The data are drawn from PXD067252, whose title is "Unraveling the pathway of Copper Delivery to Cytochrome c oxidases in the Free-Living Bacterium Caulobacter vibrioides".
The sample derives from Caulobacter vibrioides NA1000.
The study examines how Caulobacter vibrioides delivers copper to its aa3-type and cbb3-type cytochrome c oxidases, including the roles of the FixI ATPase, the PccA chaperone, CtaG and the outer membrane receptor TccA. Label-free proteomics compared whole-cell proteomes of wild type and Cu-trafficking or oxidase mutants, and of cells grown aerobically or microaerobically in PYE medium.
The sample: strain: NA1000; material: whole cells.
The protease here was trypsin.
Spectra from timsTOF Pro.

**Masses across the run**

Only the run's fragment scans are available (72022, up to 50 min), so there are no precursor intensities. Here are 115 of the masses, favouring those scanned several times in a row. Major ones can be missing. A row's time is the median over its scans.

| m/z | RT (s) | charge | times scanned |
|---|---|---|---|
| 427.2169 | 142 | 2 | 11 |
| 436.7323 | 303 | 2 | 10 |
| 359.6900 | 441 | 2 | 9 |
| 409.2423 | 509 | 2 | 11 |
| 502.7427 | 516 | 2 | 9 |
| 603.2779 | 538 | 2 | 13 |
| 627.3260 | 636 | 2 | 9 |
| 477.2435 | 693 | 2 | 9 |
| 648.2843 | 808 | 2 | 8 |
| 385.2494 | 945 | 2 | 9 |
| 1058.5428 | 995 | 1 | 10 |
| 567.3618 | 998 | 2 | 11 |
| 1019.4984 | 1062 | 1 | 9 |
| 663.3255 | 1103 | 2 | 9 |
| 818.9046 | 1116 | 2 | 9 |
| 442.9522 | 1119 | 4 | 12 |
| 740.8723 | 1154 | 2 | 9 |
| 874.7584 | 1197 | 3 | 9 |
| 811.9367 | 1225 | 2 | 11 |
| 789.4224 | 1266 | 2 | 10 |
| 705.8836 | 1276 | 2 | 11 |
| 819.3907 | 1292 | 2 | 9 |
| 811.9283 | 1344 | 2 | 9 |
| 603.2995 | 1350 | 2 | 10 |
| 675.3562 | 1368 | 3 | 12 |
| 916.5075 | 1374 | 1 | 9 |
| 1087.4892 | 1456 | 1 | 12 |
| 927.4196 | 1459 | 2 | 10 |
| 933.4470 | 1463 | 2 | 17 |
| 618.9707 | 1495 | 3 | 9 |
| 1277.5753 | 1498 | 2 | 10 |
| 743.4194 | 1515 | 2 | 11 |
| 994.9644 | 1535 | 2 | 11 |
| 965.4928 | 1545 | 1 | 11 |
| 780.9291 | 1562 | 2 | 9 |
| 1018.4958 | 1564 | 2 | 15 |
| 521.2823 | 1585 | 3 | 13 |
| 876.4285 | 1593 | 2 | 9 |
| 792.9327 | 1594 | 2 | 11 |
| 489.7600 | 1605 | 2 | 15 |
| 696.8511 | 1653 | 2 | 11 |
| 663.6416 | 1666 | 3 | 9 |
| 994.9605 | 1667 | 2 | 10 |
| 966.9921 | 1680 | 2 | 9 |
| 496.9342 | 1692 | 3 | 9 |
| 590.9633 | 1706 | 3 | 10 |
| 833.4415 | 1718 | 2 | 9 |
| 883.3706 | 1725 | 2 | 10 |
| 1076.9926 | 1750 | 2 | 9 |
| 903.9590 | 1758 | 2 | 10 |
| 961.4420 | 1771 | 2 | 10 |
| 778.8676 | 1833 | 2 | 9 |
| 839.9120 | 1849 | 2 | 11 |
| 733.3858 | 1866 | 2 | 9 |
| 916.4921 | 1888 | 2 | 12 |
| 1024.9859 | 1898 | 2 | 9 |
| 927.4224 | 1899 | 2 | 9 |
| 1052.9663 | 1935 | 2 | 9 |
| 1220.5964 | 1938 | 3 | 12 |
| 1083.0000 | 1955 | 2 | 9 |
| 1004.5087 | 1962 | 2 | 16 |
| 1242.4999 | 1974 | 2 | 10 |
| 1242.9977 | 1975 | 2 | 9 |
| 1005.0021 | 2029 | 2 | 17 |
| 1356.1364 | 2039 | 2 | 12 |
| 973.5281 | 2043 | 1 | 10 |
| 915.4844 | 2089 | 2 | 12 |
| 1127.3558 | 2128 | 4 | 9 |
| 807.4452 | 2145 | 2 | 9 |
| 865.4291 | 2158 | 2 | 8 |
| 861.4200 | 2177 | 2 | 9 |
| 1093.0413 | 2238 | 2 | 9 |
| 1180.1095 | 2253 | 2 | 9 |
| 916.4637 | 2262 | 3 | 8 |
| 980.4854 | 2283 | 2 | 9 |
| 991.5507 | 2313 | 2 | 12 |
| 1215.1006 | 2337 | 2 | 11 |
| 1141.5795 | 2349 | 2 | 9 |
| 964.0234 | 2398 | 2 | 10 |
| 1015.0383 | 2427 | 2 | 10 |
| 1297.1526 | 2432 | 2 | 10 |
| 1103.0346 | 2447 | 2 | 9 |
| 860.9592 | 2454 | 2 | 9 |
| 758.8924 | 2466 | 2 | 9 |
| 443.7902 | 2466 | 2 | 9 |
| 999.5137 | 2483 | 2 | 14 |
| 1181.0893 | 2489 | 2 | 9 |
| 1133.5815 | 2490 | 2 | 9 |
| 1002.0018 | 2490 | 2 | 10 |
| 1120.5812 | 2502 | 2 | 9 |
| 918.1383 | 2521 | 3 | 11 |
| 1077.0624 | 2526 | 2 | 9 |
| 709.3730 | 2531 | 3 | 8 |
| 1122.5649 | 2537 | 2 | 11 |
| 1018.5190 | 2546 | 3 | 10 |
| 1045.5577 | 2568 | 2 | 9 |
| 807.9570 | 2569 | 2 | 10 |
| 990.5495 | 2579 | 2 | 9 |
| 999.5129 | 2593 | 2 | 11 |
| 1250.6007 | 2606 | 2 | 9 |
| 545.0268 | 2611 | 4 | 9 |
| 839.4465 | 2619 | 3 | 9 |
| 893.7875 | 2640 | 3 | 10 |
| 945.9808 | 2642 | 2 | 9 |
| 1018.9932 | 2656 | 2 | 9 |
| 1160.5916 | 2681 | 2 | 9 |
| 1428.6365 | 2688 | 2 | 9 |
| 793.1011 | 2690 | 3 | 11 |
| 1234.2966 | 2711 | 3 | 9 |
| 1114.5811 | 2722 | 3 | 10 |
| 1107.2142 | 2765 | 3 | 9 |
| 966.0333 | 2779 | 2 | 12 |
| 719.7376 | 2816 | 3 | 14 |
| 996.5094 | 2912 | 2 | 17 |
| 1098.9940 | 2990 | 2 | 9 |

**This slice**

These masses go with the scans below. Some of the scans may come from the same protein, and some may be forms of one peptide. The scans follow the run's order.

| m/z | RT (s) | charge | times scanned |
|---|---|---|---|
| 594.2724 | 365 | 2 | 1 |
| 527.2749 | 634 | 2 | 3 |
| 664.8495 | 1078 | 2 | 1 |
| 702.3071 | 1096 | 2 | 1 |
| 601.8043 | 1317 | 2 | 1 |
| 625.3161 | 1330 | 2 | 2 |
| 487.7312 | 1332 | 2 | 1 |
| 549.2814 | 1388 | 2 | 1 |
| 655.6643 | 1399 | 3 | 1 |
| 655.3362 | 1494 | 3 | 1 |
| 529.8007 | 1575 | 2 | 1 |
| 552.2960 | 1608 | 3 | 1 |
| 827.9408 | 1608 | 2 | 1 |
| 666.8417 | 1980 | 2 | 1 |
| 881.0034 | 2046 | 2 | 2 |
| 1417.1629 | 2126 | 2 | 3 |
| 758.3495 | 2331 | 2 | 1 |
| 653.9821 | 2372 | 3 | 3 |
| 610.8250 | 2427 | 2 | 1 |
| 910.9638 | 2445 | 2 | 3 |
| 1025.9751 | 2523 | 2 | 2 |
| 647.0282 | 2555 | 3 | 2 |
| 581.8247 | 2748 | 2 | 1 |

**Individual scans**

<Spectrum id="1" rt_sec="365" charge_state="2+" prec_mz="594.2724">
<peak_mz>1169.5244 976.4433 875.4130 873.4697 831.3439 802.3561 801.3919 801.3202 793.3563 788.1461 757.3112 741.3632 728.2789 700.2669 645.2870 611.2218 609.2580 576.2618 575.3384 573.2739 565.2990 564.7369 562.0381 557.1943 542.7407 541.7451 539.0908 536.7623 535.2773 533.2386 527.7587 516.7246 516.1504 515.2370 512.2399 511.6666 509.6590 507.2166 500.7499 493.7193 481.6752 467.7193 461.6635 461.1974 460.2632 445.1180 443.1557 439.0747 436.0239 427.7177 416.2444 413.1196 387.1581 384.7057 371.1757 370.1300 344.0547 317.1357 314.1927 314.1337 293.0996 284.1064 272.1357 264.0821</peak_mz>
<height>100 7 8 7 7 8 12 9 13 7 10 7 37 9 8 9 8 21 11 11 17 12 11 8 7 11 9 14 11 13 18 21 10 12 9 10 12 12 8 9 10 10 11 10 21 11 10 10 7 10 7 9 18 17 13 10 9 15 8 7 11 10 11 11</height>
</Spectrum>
Interpretation: DRDPEDERR (confidence 0.95)
Protein: MarR-family transcriptional regulator (CCNA_00962, A0A0H3C6T1)
Fragment matches:
b6 728.2789
y3 460.2632
y8-H2O(2+) 527.7587
b3 387.1581
y8(2+) 536.7623
b8(2+) 507.2166
y6 801.3919
b2 272.1357
b3-NH3 370.1300
y2-NH3 314.1927

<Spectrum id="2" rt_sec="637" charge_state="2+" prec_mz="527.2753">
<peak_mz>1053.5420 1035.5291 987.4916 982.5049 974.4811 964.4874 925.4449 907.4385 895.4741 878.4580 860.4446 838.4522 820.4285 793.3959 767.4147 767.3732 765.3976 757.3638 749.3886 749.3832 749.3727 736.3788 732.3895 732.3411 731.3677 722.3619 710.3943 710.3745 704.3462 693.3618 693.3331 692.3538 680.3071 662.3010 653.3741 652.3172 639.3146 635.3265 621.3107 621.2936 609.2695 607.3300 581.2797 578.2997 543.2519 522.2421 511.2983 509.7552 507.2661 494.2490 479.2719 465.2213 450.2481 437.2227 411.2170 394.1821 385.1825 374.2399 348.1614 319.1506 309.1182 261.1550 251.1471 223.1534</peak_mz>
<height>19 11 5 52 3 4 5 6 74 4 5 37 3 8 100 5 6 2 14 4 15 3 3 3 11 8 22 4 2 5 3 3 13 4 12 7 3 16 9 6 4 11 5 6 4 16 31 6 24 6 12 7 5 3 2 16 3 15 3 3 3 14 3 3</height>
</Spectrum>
Interpretation: not identified

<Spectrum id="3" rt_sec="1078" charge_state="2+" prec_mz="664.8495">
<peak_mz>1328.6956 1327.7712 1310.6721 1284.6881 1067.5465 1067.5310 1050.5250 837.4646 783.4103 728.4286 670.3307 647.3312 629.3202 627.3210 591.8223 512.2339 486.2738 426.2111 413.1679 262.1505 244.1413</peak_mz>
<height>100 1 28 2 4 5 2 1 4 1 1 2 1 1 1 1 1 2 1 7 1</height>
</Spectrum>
Interpretation: QTEAVIGRPDSR (confidence 0.60)
Protein: Alpha/beta hydrolase family protein (CCNA_02851, A0A0H3CD92), if the peptide is right
Fragment matches:
precursor 1328.6956
y2 262.1505
b10 1067.5465
y7-NH3 783.4103
b10-NH3 1050.5250
b8-H2O 837.4646
y2-H2O 244.1413
y6-NH3 670.3307
y11-H2O(2+) 591.8223
b4-NH3 413.1679
b5-NH3 512.2339

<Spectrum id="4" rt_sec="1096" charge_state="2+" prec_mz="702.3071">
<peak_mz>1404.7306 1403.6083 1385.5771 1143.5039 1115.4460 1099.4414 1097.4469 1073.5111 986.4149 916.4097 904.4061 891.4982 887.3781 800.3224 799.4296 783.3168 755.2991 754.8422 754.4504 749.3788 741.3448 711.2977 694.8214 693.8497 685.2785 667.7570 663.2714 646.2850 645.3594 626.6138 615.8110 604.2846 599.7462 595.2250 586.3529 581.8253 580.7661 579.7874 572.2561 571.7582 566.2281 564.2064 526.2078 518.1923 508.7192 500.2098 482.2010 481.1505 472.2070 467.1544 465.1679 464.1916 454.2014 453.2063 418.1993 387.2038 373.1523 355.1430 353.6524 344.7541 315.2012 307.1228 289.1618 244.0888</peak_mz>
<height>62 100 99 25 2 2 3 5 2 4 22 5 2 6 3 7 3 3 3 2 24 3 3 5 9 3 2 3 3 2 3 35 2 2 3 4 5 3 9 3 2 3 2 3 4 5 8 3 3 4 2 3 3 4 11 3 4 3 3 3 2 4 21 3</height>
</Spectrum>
Interpretation: QDQQYHWENR (confidence 0.99)
Protein: GNAT family N-acetyltransferase (CCNA_02239, A0A0H3C9C0)
Fragment matches:
precursor 1403.6083
y4 604.2846
y8-NH3 1143.5039
y5 741.3448
y6 904.4061
y2 289.1618
y3 418.1993
y8-NH3(2+) 572.2561
b4-H2O 482.2010
b6-NH3 783.3168
b6 800.3224
y8(2+) 580.7661
b4 500.2098
b2 244.0888
y8-H2O(2+) 571.7582
b8-H2O 1097.4469
b7 986.4149
y6-NH3 887.3781
b5 663.2714
b8 1115.4460

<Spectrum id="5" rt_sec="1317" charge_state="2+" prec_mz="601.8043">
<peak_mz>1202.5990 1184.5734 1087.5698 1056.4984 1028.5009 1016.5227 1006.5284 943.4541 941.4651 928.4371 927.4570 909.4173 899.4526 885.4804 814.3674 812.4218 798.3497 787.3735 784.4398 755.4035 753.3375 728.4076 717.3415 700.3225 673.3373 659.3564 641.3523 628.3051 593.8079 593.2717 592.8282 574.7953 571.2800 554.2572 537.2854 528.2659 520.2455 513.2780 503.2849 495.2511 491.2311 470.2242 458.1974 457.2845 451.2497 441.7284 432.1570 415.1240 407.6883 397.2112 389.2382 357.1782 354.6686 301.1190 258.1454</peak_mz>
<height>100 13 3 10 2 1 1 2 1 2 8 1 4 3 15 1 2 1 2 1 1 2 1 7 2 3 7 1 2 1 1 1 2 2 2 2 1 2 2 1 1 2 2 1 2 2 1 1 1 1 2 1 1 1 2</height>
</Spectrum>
Interpretation: DADRLENLEK (confidence 0.99)
Protein: Exodeoxyribonuclease 7 large subunit (xseA, B8GYM1)
Fragment matches:
precursor 1202.5990
b7 814.3674
b9 1056.4984
b8 927.4570
b6 700.3225
a8 899.4526
y9 1087.5698
b5 571.2800
y3 389.2382
b4 458.1974
internal RLEN 513.2780
y2-H2O 258.1454
b5-NH3 554.2572
y7(2+) 451.2497
a9 1028.5009
y4 503.2849
y8 1016.5227
b7(2+) 407.6883
b9-NH3(2+) 520.2455
internal LEN 357.1782

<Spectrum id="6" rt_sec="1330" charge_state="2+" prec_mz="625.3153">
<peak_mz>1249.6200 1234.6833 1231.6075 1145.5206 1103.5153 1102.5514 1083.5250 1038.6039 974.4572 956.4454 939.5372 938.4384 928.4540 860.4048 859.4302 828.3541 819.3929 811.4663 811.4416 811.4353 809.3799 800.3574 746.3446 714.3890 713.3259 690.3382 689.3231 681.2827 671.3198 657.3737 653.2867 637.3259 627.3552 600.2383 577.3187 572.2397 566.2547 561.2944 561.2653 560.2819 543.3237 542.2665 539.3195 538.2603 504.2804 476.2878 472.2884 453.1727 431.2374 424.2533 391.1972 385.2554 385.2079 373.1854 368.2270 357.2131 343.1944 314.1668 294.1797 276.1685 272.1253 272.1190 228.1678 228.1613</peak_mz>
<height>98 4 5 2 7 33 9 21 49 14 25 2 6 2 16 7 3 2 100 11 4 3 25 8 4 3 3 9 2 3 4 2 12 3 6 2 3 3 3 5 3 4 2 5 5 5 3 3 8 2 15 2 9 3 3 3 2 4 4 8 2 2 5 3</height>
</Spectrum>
Interpretation: FKDLGEEHFK (confidence 0.99)
Protein: Albumin (ALB, P02769, Bos taurus), a common contaminant
Fragment matches:
precursor 1249.6200
y8 974.4572
y9 1102.5514
y6 746.3446
y7 859.4302
b3 391.1972
b8 956.4454
b2 276.1685
y3 431.2374
b9 1103.5153
a8 928.4540
y4 560.2819
b4 504.2804
a4 476.2878
y4-H2O 542.2665
y2 294.1797
y5 689.3231
b6 690.3382
b7 819.3929
internal GEEH 453.1727
internal KDL 357.2131
b3-H2O 373.1854
b8-H2O 938.4384
y5-H2O 671.3198

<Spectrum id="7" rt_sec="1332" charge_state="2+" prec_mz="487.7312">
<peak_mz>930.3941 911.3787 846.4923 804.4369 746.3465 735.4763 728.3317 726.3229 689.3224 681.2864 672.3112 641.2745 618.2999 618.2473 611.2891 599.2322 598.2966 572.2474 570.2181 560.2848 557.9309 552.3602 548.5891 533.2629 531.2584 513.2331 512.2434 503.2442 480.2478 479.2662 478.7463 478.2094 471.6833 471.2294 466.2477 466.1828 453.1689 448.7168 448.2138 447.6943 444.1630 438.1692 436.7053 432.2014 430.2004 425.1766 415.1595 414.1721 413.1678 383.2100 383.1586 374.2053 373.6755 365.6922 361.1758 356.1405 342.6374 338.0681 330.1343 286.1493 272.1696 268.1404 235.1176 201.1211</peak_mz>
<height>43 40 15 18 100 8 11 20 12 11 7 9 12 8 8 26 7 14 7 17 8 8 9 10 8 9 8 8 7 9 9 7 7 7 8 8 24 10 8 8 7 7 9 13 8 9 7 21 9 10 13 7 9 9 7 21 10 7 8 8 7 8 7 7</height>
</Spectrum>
Compared with scan 6, this peptide measures about 275.17 Da lighter. Shared peaks include that scan's y4, y5 and y6. Moved by the same mass: scan 6's b8 to 681.2864 (b6 here).
Interpretation: DLGEEHFK (confidence 0.98)
Protein: Albumin (ALB, P02769, Bos taurus), a common contaminant
Fragment matches:
y6 746.3465
y4 560.2848
y5 689.3224
b6 681.2864
y6-H2O 728.3317
y6(2+) 373.6755
a2 201.1211
y5-NH3 672.3112

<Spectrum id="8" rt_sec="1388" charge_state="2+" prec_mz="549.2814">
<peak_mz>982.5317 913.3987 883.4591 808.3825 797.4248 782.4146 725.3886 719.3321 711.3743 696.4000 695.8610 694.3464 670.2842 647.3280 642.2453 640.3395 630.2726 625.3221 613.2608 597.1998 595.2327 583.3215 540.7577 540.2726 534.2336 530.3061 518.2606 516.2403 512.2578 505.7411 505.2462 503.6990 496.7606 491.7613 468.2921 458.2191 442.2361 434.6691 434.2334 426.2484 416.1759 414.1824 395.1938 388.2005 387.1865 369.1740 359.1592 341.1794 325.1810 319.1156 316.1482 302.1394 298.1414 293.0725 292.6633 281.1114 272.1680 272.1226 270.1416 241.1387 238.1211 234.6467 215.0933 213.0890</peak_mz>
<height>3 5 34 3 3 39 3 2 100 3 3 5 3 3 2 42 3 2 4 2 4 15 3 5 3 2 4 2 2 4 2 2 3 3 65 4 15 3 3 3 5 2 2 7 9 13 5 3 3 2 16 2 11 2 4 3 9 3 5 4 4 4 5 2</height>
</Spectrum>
Interpretation: DVTAAGDPVPR (confidence 0.99)
Protein: Porin (CCNA_02982, A0A0H3CBY4)
Fragment matches:
y7 711.3743
y4 468.2921
y6 640.3395
y8 782.4146
y9 883.4591
b3 316.1482
y5 583.3215
y9(2+) 442.2361
b4-H2O 369.1740
b3-H2O 298.1414
b4 387.1865
y2 272.1680
precursor-H2O(2+) 540.2726
y7-NH3 694.3464
b5 458.2191
y10 982.5317
b7 630.2726
b9-H2O 808.3825
y10(2+) 491.7613

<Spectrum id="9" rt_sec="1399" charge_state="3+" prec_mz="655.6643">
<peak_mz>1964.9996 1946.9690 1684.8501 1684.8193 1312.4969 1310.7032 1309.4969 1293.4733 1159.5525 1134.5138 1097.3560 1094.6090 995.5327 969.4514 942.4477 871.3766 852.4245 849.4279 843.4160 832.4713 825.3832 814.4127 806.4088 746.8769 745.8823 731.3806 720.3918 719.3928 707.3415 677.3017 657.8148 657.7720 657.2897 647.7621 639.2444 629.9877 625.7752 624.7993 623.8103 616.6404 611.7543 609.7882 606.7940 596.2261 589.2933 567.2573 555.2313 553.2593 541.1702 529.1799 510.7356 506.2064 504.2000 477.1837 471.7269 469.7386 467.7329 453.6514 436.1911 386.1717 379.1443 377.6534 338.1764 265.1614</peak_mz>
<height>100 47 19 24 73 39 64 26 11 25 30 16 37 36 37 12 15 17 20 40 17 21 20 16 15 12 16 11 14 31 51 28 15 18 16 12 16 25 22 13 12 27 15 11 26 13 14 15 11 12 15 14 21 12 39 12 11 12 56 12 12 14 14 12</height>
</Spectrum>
Interpretation: VTHHSN(+0.98)GHVYLTIKDDK (confidence 0.95)
Protein: Exodeoxyribonuclease 7 large subunit (xseA, B8GYM1)
Fragment matches:
b8(2+) 436.1911
y7 832.4713
y8 995.5327
b6 677.3017
b11(2+) 623.8103
y14(2+) 814.4127
b15-H2O(2+) 843.4160
y9 1094.6090
y13(2+) 745.8823
b15(2+) 852.4245
b3 338.1764
b10(2+) 567.2573
internal HHSN(+0.98) 477.1837
b8 871.3766
y6 719.3928

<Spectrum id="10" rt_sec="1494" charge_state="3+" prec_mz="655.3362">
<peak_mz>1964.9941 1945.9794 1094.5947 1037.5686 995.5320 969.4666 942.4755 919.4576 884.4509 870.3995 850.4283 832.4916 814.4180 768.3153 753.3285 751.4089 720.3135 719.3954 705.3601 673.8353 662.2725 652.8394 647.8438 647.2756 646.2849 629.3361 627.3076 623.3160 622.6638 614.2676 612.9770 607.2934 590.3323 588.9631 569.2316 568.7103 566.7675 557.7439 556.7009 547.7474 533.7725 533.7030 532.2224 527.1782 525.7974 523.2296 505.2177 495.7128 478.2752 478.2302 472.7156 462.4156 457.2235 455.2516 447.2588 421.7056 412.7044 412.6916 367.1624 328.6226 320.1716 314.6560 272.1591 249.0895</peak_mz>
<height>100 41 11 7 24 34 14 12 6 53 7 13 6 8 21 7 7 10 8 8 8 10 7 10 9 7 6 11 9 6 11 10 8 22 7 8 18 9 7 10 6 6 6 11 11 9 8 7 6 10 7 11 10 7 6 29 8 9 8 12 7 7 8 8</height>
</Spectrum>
Against scan 9, the neutral mass is about 0.98 Da lighter. Shared peaks include that scan's y6, y8 and y9. Moved by the same mass, divided by the ion's charge: scan 9's b8 to 870.3995, b10(2+) to 566.7675, b11(2+) to 623.3160.
Interpretation: VTHHSNGHVYLTIKDDK (confidence 0.90)
Protein: Exodeoxyribonuclease 7 large subunit (xseA, B8GYM1)
Fragment matches:
b8 870.3995
b9 969.4666
y8 995.5320
b10(2+) 566.7675
y7 832.4916
b11(2+) 623.3160
y9 1094.5947
b4-H2O 457.2235
y6 719.3954
b12(2+) 673.8353
b3-H2O 320.1716

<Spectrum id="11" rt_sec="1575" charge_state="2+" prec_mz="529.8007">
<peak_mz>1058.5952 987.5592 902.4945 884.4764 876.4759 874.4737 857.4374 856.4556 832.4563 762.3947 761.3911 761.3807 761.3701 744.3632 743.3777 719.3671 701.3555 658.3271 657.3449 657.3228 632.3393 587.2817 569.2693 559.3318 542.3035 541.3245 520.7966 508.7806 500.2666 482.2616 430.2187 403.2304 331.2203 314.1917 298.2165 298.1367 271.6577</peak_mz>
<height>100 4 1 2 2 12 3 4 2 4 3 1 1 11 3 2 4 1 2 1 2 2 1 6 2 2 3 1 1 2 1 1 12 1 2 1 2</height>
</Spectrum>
Interpretation: ALISDLDRR (confidence 0.99)
Protein: Exodeoxyribonuclease 7 large subunit (xseA, B8GYM1)
Fragment matches:
precursor 1058.5952
y7 874.4737
y2 331.2203
y6-NH3 744.3632
y4 559.3318
y8 987.5592
y6-H2O 743.3777
precursor-H2O(2+) 520.7966
y6 761.3911
y4-NH3 542.3035
y4-H2O 541.3245
b5-H2O 482.2616
b8 884.4764
y4-NH3(2+) 271.6577
b3 298.2165
y2-NH3 314.1917
b5 500.2666

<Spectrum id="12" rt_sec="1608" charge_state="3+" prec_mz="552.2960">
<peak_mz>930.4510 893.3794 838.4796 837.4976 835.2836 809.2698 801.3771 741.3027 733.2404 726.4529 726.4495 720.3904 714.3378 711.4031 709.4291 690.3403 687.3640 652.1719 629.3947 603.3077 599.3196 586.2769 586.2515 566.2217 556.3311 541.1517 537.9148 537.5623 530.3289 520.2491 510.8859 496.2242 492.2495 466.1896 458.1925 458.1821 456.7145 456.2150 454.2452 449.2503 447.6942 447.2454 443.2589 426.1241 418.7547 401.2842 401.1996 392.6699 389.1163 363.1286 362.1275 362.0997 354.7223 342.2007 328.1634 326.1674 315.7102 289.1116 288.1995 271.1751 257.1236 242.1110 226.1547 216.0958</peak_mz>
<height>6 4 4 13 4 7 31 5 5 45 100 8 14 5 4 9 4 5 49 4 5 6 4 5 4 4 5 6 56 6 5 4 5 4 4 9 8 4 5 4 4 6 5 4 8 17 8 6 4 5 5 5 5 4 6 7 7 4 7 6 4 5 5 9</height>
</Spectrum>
Interpretation: SQKPASSDQPVEILR (confidence 0.98)
Protein: MarR-family transcriptional regulator (CCNA_00962, A0A0H3C6T1)
Fragment matches:
y6 726.4495
y4 530.3289
y5 629.3947
b8 801.3771
y3 401.2842
y7-NH3 837.4976
b2 216.0958
internal PASSD 458.1821
y13(2+) 720.3904
y7-H2O(2+) 418.7547
b9-NH3(2+) 456.7145
internal PVE 326.1674
y2 288.1995
b8-NH3(2+) 392.6699
y2-NH3 271.1751
y6-H2O(2+) 354.7223
b6 599.3196
internal KP 226.1547
y13-H2O(2+) 711.4031
y6-NH3 709.4291
internal VEI 342.2007
b9-H2O(2+) 456.2150

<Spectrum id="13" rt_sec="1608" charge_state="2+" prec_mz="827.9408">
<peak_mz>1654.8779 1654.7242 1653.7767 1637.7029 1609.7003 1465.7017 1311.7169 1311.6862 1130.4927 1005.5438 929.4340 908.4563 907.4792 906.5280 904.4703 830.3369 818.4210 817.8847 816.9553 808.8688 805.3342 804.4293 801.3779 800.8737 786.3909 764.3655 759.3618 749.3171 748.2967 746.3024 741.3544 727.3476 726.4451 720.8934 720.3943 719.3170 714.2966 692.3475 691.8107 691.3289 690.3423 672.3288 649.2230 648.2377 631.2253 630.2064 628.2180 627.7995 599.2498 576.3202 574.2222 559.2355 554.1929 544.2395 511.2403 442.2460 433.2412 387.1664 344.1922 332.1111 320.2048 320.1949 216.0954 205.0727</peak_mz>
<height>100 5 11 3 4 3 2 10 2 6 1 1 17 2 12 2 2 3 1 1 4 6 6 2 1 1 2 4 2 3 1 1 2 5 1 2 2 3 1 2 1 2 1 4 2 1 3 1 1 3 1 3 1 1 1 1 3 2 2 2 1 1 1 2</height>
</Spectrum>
Same neutral mass as scan 12, at another charge and at about the same time. The peaks in common include scan 12's b2, b8, y6 and y13(2+).
Interpretation: SQKPASSDQPVEILR (confidence 0.90)
Protein: MarR-family transcriptional regulator (CCNA_00962, A0A0H3C6T1)
Fragment matches:
precursor 1654.8779
y12 1311.6862
b8 801.3779
b3 344.1922
y6 726.4451
b12(2+) 627.7995
b9 929.4340
b2 216.0954
y13(2+) 720.3943

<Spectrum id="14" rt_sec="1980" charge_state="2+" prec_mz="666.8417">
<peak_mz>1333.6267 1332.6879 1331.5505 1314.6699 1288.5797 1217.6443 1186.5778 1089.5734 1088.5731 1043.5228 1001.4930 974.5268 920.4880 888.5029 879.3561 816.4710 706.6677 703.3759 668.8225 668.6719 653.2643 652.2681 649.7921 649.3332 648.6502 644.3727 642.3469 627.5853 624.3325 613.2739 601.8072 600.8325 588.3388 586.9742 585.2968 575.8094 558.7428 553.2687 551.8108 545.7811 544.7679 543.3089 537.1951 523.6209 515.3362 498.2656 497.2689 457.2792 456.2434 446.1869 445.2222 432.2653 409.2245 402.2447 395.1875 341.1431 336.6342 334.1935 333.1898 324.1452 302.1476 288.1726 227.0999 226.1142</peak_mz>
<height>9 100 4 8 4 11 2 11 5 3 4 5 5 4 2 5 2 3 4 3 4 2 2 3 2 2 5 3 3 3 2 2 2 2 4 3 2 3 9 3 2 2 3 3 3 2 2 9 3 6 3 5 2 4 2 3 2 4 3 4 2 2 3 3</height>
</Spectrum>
Interpretation: DDKSAIDGVVWK (confidence 0.99)
Protein: Exodeoxyribonuclease 7 large subunit (xseA, B8GYM1)
Fragment matches:
y11 1217.6443
y10(2+) 551.8108
b4 446.1869
y7 816.4710
y3 432.2653
y9 974.5268
b3-H2O 341.1431
y2 333.1898
b6-NH3 613.2739
y6 703.3759
y5 588.3388
y10-NH3(2+) 543.3089
b11 1186.5778

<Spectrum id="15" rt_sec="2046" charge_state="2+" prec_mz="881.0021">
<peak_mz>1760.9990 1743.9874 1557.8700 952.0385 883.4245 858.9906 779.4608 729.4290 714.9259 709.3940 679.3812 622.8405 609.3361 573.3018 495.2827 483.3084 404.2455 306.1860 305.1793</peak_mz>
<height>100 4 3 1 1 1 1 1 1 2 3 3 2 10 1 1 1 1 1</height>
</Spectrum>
Interpretation: GLGVRPEHGLEVIVTGK (confidence 0.90)
Protein: Exodeoxyribonuclease 7 large subunit (xseA, B8GYM1)
Fragment matches:
precursor 1760.9990
b11(2+) 573.3018
b15 1557.8700
b13(2+) 679.3812
b12(2+) 622.8405
b7 709.3940
b5 483.3084
y3 305.1793
y4 404.2455

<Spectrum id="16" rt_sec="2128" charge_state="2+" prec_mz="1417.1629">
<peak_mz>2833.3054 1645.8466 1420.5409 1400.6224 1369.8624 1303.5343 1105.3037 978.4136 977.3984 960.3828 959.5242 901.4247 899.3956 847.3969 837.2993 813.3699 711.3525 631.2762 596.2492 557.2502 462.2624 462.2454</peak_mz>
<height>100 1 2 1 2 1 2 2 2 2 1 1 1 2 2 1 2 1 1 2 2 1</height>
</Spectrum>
Interpretation: MSALNNSGAMPNDDAGSLQGVNNIEVSK (confidence 0.60)
Protein: Porin (CCNA_02982, A0A0H3CBY4), if the peptide is right
Fragment matches:
precursor 2833.3054
y4 462.2624
b10-NH3 960.3828
b10 977.3984
b6 631.2762
b13 1303.5343
y9 959.5242

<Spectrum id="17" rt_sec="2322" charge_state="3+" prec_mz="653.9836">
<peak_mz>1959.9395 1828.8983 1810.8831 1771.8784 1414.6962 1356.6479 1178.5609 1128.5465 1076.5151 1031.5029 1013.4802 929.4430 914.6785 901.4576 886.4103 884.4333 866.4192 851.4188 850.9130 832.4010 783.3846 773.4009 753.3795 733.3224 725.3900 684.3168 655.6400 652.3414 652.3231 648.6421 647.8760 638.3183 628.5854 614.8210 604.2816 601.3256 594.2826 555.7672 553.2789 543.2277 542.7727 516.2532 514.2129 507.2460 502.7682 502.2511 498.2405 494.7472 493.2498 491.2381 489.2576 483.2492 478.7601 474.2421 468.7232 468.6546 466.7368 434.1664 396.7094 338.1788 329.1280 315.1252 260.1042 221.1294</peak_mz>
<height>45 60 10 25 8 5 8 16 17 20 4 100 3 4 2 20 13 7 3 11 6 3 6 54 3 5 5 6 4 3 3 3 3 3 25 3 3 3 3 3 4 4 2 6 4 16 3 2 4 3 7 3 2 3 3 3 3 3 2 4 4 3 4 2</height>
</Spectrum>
Interpretation: MGASSLHVTFPVEDQWR (confidence 0.99)
Protein: GNAT family N-acetyltransferase (CCNA_02239, A0A0H3C9C0)
Fragment matches:
y7 929.4430
y16 1828.8983
y5 733.3224
precursor 1959.9395
y15 1771.8784
y4 604.2816
b9 884.4333
b10 1031.5029
y8 1076.5151
b11 1128.5465
b9-H2O 866.4192
y6 832.4010
y16-H2O 1810.8831
y3 489.2576
b8 783.3846
b10-H2O(2+) 507.2460
b7 684.3168
b13 1356.6479
b10-H2O 1013.4802
b4-H2O 329.1280
b3 260.1042
b10(2+) 516.2532
b5 434.1664
y14(2+) 850.9130
b11-H2O(2+) 555.7672

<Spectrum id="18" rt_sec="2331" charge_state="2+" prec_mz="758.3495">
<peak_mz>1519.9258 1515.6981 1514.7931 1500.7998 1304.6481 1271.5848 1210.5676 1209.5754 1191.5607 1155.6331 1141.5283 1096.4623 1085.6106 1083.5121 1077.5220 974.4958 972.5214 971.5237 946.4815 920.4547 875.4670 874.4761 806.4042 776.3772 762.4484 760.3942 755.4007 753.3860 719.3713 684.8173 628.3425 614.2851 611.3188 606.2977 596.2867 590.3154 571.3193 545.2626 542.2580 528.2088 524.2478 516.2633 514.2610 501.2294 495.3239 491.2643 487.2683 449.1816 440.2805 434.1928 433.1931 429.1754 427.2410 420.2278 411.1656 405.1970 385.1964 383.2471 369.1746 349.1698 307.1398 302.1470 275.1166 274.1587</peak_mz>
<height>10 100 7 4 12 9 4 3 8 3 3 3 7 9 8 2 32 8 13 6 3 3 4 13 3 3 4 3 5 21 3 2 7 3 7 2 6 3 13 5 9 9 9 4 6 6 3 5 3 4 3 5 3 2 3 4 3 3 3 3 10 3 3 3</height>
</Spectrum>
Interpretation: FPGMYNSLDALC(+57.02)K (confidence 0.99)
Protein: DNA polymerase III subunit epsilon (dnaQ, A0A0H3C3K6)
Fragment matches:
precursor 1515.6981
y12(2+) 684.8173
y9(2+) 542.2580
y2 307.1398
y9 1083.5121
y11 1271.5848
b11-H2O 1191.5607
y8 920.4547
y4 491.2643
y6 719.3713
internal PGMY 449.1816
a4 405.1970
y7 806.4042
b3 302.1470
y5 606.2977
b10 1096.4623
b4 433.1931
a3 274.1587
b11 1209.5754
y3 420.2278
Probable second peptide in the scan: IVLNMGIGEAVADSK, 2+, precursor 758.90. Ions: y3 349.1698, y6 590.3154, y8 776.3772, y10 946.4815, y11 1077.5220, y13 1304.6481

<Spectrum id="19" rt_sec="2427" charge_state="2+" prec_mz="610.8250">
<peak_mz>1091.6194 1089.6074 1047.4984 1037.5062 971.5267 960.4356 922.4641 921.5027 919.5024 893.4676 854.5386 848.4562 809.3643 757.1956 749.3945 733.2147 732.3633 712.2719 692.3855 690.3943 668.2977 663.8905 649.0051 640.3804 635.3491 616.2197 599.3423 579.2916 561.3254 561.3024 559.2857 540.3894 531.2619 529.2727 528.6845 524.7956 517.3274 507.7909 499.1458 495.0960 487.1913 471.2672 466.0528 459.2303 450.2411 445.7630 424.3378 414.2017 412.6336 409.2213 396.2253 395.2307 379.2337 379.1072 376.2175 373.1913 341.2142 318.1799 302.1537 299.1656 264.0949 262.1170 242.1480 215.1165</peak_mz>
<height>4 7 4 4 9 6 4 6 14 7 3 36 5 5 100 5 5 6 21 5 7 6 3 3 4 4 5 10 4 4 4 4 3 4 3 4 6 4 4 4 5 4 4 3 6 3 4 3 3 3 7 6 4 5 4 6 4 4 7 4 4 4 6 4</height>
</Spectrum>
Interpretation: MGLAVGLEGFAR (confidence 0.99)
Protein: Alpha/beta hydrolase family protein (CCNA_02851, A0A0H3CD92)
Fragment matches:
y7 749.3945
y8 848.4562
y6 692.3855
y9 919.5024
y5 579.2916
y11 1089.6074
b3 302.1537
b4 373.1913
y4 450.2411
internal GLA 242.1480
y7-NH3 732.3633
b6 529.2727
y10-H2O(2+) 507.7909

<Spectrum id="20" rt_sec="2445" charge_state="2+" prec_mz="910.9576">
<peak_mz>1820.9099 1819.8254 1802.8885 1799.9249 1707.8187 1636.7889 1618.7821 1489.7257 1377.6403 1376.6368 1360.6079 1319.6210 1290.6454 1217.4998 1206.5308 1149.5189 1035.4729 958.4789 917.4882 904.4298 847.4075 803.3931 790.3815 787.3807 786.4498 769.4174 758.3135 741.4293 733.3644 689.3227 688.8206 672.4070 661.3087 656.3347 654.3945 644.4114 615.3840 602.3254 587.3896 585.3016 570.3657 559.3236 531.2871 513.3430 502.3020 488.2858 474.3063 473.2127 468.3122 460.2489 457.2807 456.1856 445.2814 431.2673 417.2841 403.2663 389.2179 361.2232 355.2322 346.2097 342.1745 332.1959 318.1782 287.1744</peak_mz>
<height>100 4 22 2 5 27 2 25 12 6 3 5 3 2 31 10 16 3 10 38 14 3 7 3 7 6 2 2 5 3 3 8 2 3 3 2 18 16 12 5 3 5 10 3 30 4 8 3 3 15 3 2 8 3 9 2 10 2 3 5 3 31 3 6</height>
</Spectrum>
Interpretation: IAFIGLGNMGGGMAANQAK (confidence 0.99)
Protein: 3-hydroxyisobutyrate dehydrogenase (CCNA_01416, A0A0H3C9B4)
Fragment matches:
precursor 1820.9099
y10 904.4298
y13 1206.5308
b3 332.1959
b5 502.3020
y17 1636.7889
y16 1489.7257
b6 615.3840
y6 602.3254
y11 1035.4729
y4 460.2489
y9 847.4075
a6 587.3896
internal AFIG 389.2179
b9 917.4882
y12 1149.5189
y5 531.2871
a4 417.2841
a5 474.3063
b4 445.2814
b7 672.4070
b8 786.4498
y8 790.3815
b8-NH3 769.4174
y15 1376.6368
y7 733.3644
y6-NH3 585.3016
y18 1707.8187
y3 346.2097
y14 1319.6210
internal FIGL 431.2673
y15(2+) 13C 689.3227
b14 1290.6454
internal GLGN 342.1745
y15(2+) 688.8206
internal FIG 318.1782
b7-H2O 654.3945
a7 644.4114

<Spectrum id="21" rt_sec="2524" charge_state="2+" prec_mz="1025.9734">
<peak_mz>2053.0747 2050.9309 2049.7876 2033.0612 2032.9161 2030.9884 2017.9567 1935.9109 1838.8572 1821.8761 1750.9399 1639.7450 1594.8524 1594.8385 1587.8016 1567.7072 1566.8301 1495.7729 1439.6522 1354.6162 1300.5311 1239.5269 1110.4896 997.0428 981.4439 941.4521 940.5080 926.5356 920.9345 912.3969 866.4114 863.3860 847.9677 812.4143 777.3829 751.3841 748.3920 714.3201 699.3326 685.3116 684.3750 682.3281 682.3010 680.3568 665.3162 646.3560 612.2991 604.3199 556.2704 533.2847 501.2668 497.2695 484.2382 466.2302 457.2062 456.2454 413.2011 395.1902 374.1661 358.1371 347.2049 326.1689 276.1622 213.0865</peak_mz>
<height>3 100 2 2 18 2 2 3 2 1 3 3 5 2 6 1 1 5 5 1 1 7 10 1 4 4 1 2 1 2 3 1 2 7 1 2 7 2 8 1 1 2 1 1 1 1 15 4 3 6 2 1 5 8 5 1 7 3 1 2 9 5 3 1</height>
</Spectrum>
Interpretation: DPLSAQSLEEDDFAWATR (confidence 0.99)
Protein: Acetylspermidine deacetylase (CCNA_02153, A0A0H3CB98)
Fragment matches:
precursor 2050.9309
b6 612.2991
y9 1110.4896
y3 347.2049
b5-H2O 466.2302
b7 699.3326
b4 413.2011
b8 812.4143
y10 1239.5269
y4 533.2847
b5 484.2382
y12 1439.6522
b3 326.1689
y8 981.4439
y5 604.3199
b9 941.4521
y7 866.4114
y17 1935.9109
b4-H2O 395.1902
y2 276.1622
y6 751.3841
y16 1838.8572
b2 213.0865
y15(2+) 863.3860
internal PLSAQ 497.2695
b7-NH3 682.3010
internal SAQS 374.1661
b12 1300.5311
a5 456.2454
y13 1567.7072

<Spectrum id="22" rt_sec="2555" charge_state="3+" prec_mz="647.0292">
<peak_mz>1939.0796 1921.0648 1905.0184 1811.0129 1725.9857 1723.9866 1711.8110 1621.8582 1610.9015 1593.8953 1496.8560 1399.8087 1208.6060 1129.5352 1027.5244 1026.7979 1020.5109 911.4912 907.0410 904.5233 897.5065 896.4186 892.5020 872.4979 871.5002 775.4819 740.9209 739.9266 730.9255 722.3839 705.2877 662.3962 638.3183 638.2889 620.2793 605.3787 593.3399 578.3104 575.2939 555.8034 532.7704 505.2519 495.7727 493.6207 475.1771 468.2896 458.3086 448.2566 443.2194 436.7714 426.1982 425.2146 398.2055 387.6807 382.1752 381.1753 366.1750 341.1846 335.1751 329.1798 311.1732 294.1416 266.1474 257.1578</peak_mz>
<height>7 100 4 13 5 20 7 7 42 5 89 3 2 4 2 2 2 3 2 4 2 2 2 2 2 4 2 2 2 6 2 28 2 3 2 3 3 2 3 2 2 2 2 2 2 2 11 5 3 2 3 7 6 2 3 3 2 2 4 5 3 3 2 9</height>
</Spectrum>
Interpretation: QSLNPERPLELGFALVR (confidence 0.99)
Protein: Exodeoxyribonuclease 7 large subunit (xseA, B8GYM1)
Fragment matches:
y13 1496.8560
y14 1610.9015
y6 662.3962
y15 1723.9866
y16 1811.0129
y4 458.3086
y2-NH3 257.1578
b4-H2O 425.2146
precursor 1939.0796
internal PERPLE 722.3839
b3 329.1798
y8 904.5233
y7 775.4819
b4-NH3 426.1982
internal PERPL 593.3399
b4 443.2194
y12 1399.8087
b3-H2O 311.1732
y5 605.3787
y13-H2O(2+) 739.9266
y16-NH3(2+) 897.5065

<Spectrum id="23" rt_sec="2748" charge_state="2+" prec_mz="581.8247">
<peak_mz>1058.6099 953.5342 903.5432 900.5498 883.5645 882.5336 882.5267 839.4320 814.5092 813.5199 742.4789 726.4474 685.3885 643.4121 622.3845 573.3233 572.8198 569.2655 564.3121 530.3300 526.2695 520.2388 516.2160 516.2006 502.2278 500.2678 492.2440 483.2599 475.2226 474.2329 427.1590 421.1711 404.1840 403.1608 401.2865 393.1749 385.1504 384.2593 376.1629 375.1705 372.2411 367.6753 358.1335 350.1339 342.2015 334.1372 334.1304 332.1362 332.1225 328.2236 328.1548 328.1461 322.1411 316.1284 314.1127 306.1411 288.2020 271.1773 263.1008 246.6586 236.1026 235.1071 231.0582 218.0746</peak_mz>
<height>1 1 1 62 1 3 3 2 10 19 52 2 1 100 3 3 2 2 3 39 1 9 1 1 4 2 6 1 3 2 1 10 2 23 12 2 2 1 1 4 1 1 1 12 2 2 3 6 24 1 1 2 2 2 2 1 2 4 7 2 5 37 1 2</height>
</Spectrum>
Interpretation: DFSAVIELLR (confidence 0.99)
Protein: 3-hydroxyisobutyrate dehydrogenase (CCNA_01416, A0A0H3C9B4)
Fragment matches:
y5 643.4121
y8 900.5498
y6 742.4789
y4 530.3300
a2 235.1071
b3-H2O 332.1225
b4-H2O 403.1608
y7 813.5199
y3 401.2865
b3 350.1339
b4 421.1711
b5 520.2388
b2 263.1008
a5 492.2440
b5-H2O 502.2278
y2-NH3 271.1773
y8-H2O 882.5336
precursor-H2O(2+) 13C 573.3233
precursor-H2O(2+) 572.8198
a4 393.1749
a3 322.1411
internal VIE 342.2015
y2 288.2020
y3-NH3 384.2593

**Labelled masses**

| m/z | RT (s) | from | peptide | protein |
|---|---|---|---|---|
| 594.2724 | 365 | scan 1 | DRDPEDERR | MarR-family transcriptional regulator (A0A0H3C6T1) |
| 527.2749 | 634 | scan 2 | not assigned | - |
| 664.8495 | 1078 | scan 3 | QTEAVIGRPDSR (uncertain) | Alpha/beta hydrolase family protein (A0A0H3CD92), if the peptide is right |
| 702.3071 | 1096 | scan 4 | QDQQYHWENR | GNAT family N-acetyltransferase (A0A0H3C9C0) |
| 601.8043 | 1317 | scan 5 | DADRLENLEK | xseA |
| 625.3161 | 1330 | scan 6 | FKDLGEEHFK | ALB of Bos taurus, a contaminant |
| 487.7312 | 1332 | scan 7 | DLGEEHFK | ALB of Bos taurus, a contaminant |
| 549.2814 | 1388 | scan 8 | DVTAAGDPVPR | Porin (A0A0H3CBY4) |
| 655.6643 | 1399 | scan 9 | VTHHSN(+0.98)GHVYLTIKDDK | xseA |
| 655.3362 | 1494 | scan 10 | VTHHSNGHVYLTIKDDK | xseA |
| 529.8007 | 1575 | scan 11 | ALISDLDRR | xseA |
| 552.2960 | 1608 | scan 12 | SQKPASSDQPVEILR | MarR-family transcriptional regulator (A0A0H3C6T1) |
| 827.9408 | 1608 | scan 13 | SQKPASSDQPVEILR | MarR-family transcriptional regulator (A0A0H3C6T1) |
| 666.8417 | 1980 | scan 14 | DDKSAIDGVVWK | xseA |
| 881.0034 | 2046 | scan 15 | GLGVRPEHGLEVIVTGK | xseA |
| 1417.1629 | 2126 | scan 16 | MSALNNSGAMPNDDAGSLQGVNNIEVSK (uncertain) | Porin (A0A0H3CBY4), if the peptide is right |
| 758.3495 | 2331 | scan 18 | FPGMYNSLDALC(+57.02)K | dnaQ |
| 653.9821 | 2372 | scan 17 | MGASSLHVTFPVEDQWR | GNAT family N-acetyltransferase (A0A0H3C9C0) |
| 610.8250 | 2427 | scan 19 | MGLAVGLEGFAR | Alpha/beta hydrolase family protein (A0A0H3CD92) |
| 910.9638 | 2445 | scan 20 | IAFIGLGNMGGGMAANQAK | 3-hydroxyisobutyrate dehydrogenase (A0A0H3C9B4) |
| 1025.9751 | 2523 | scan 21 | DPLSAQSLEEDDFAWATR | Acetylspermidine deacetylase (A0A0H3CB98) |
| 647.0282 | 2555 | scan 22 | QSLNPERPLELGFALVR | xseA |
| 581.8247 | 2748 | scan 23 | DFSAVIELLR | 3-hydroxyisobutyrate dehydrogenase (A0A0H3C9B4) |

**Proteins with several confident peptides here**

- Scans 1, 12 and 13: 2 peptides of MarR-family transcriptional regulator (CCNA_00962, A0A0H3C6T1). These scans cover residues 2-16 and 94-102 of its 148 residues.
- Scans 4 and 17: 2 peptides of GNAT family N-acetyltransferase (CCNA_02239, A0A0H3C9C0). These scans cover residues 149-165 and 176-185 of its 390 residues.
- Scans 5, 9, 10, 11, 14, 15 and 22: 6 peptides of Exodeoxyribonuclease 7 large subunit (xseA, B8GYM1). These scans cover residues 43-68, 73-89, 281-289, 413-422 and 425-441 of its 505 residues.
- Scans 6 and 7: 2 peptides of Albumin (ALB, P02769, Bos taurus), a common contaminant. These scans cover residues 35-44 of its 607 residues.
- Scans 20 and 23: 2 peptides of 3-hydroxyisobutyrate dehydrogenase (CCNA_01416, A0A0H3C9B4). These scans cover residues 4-22 and 282-291 of its 298 residues.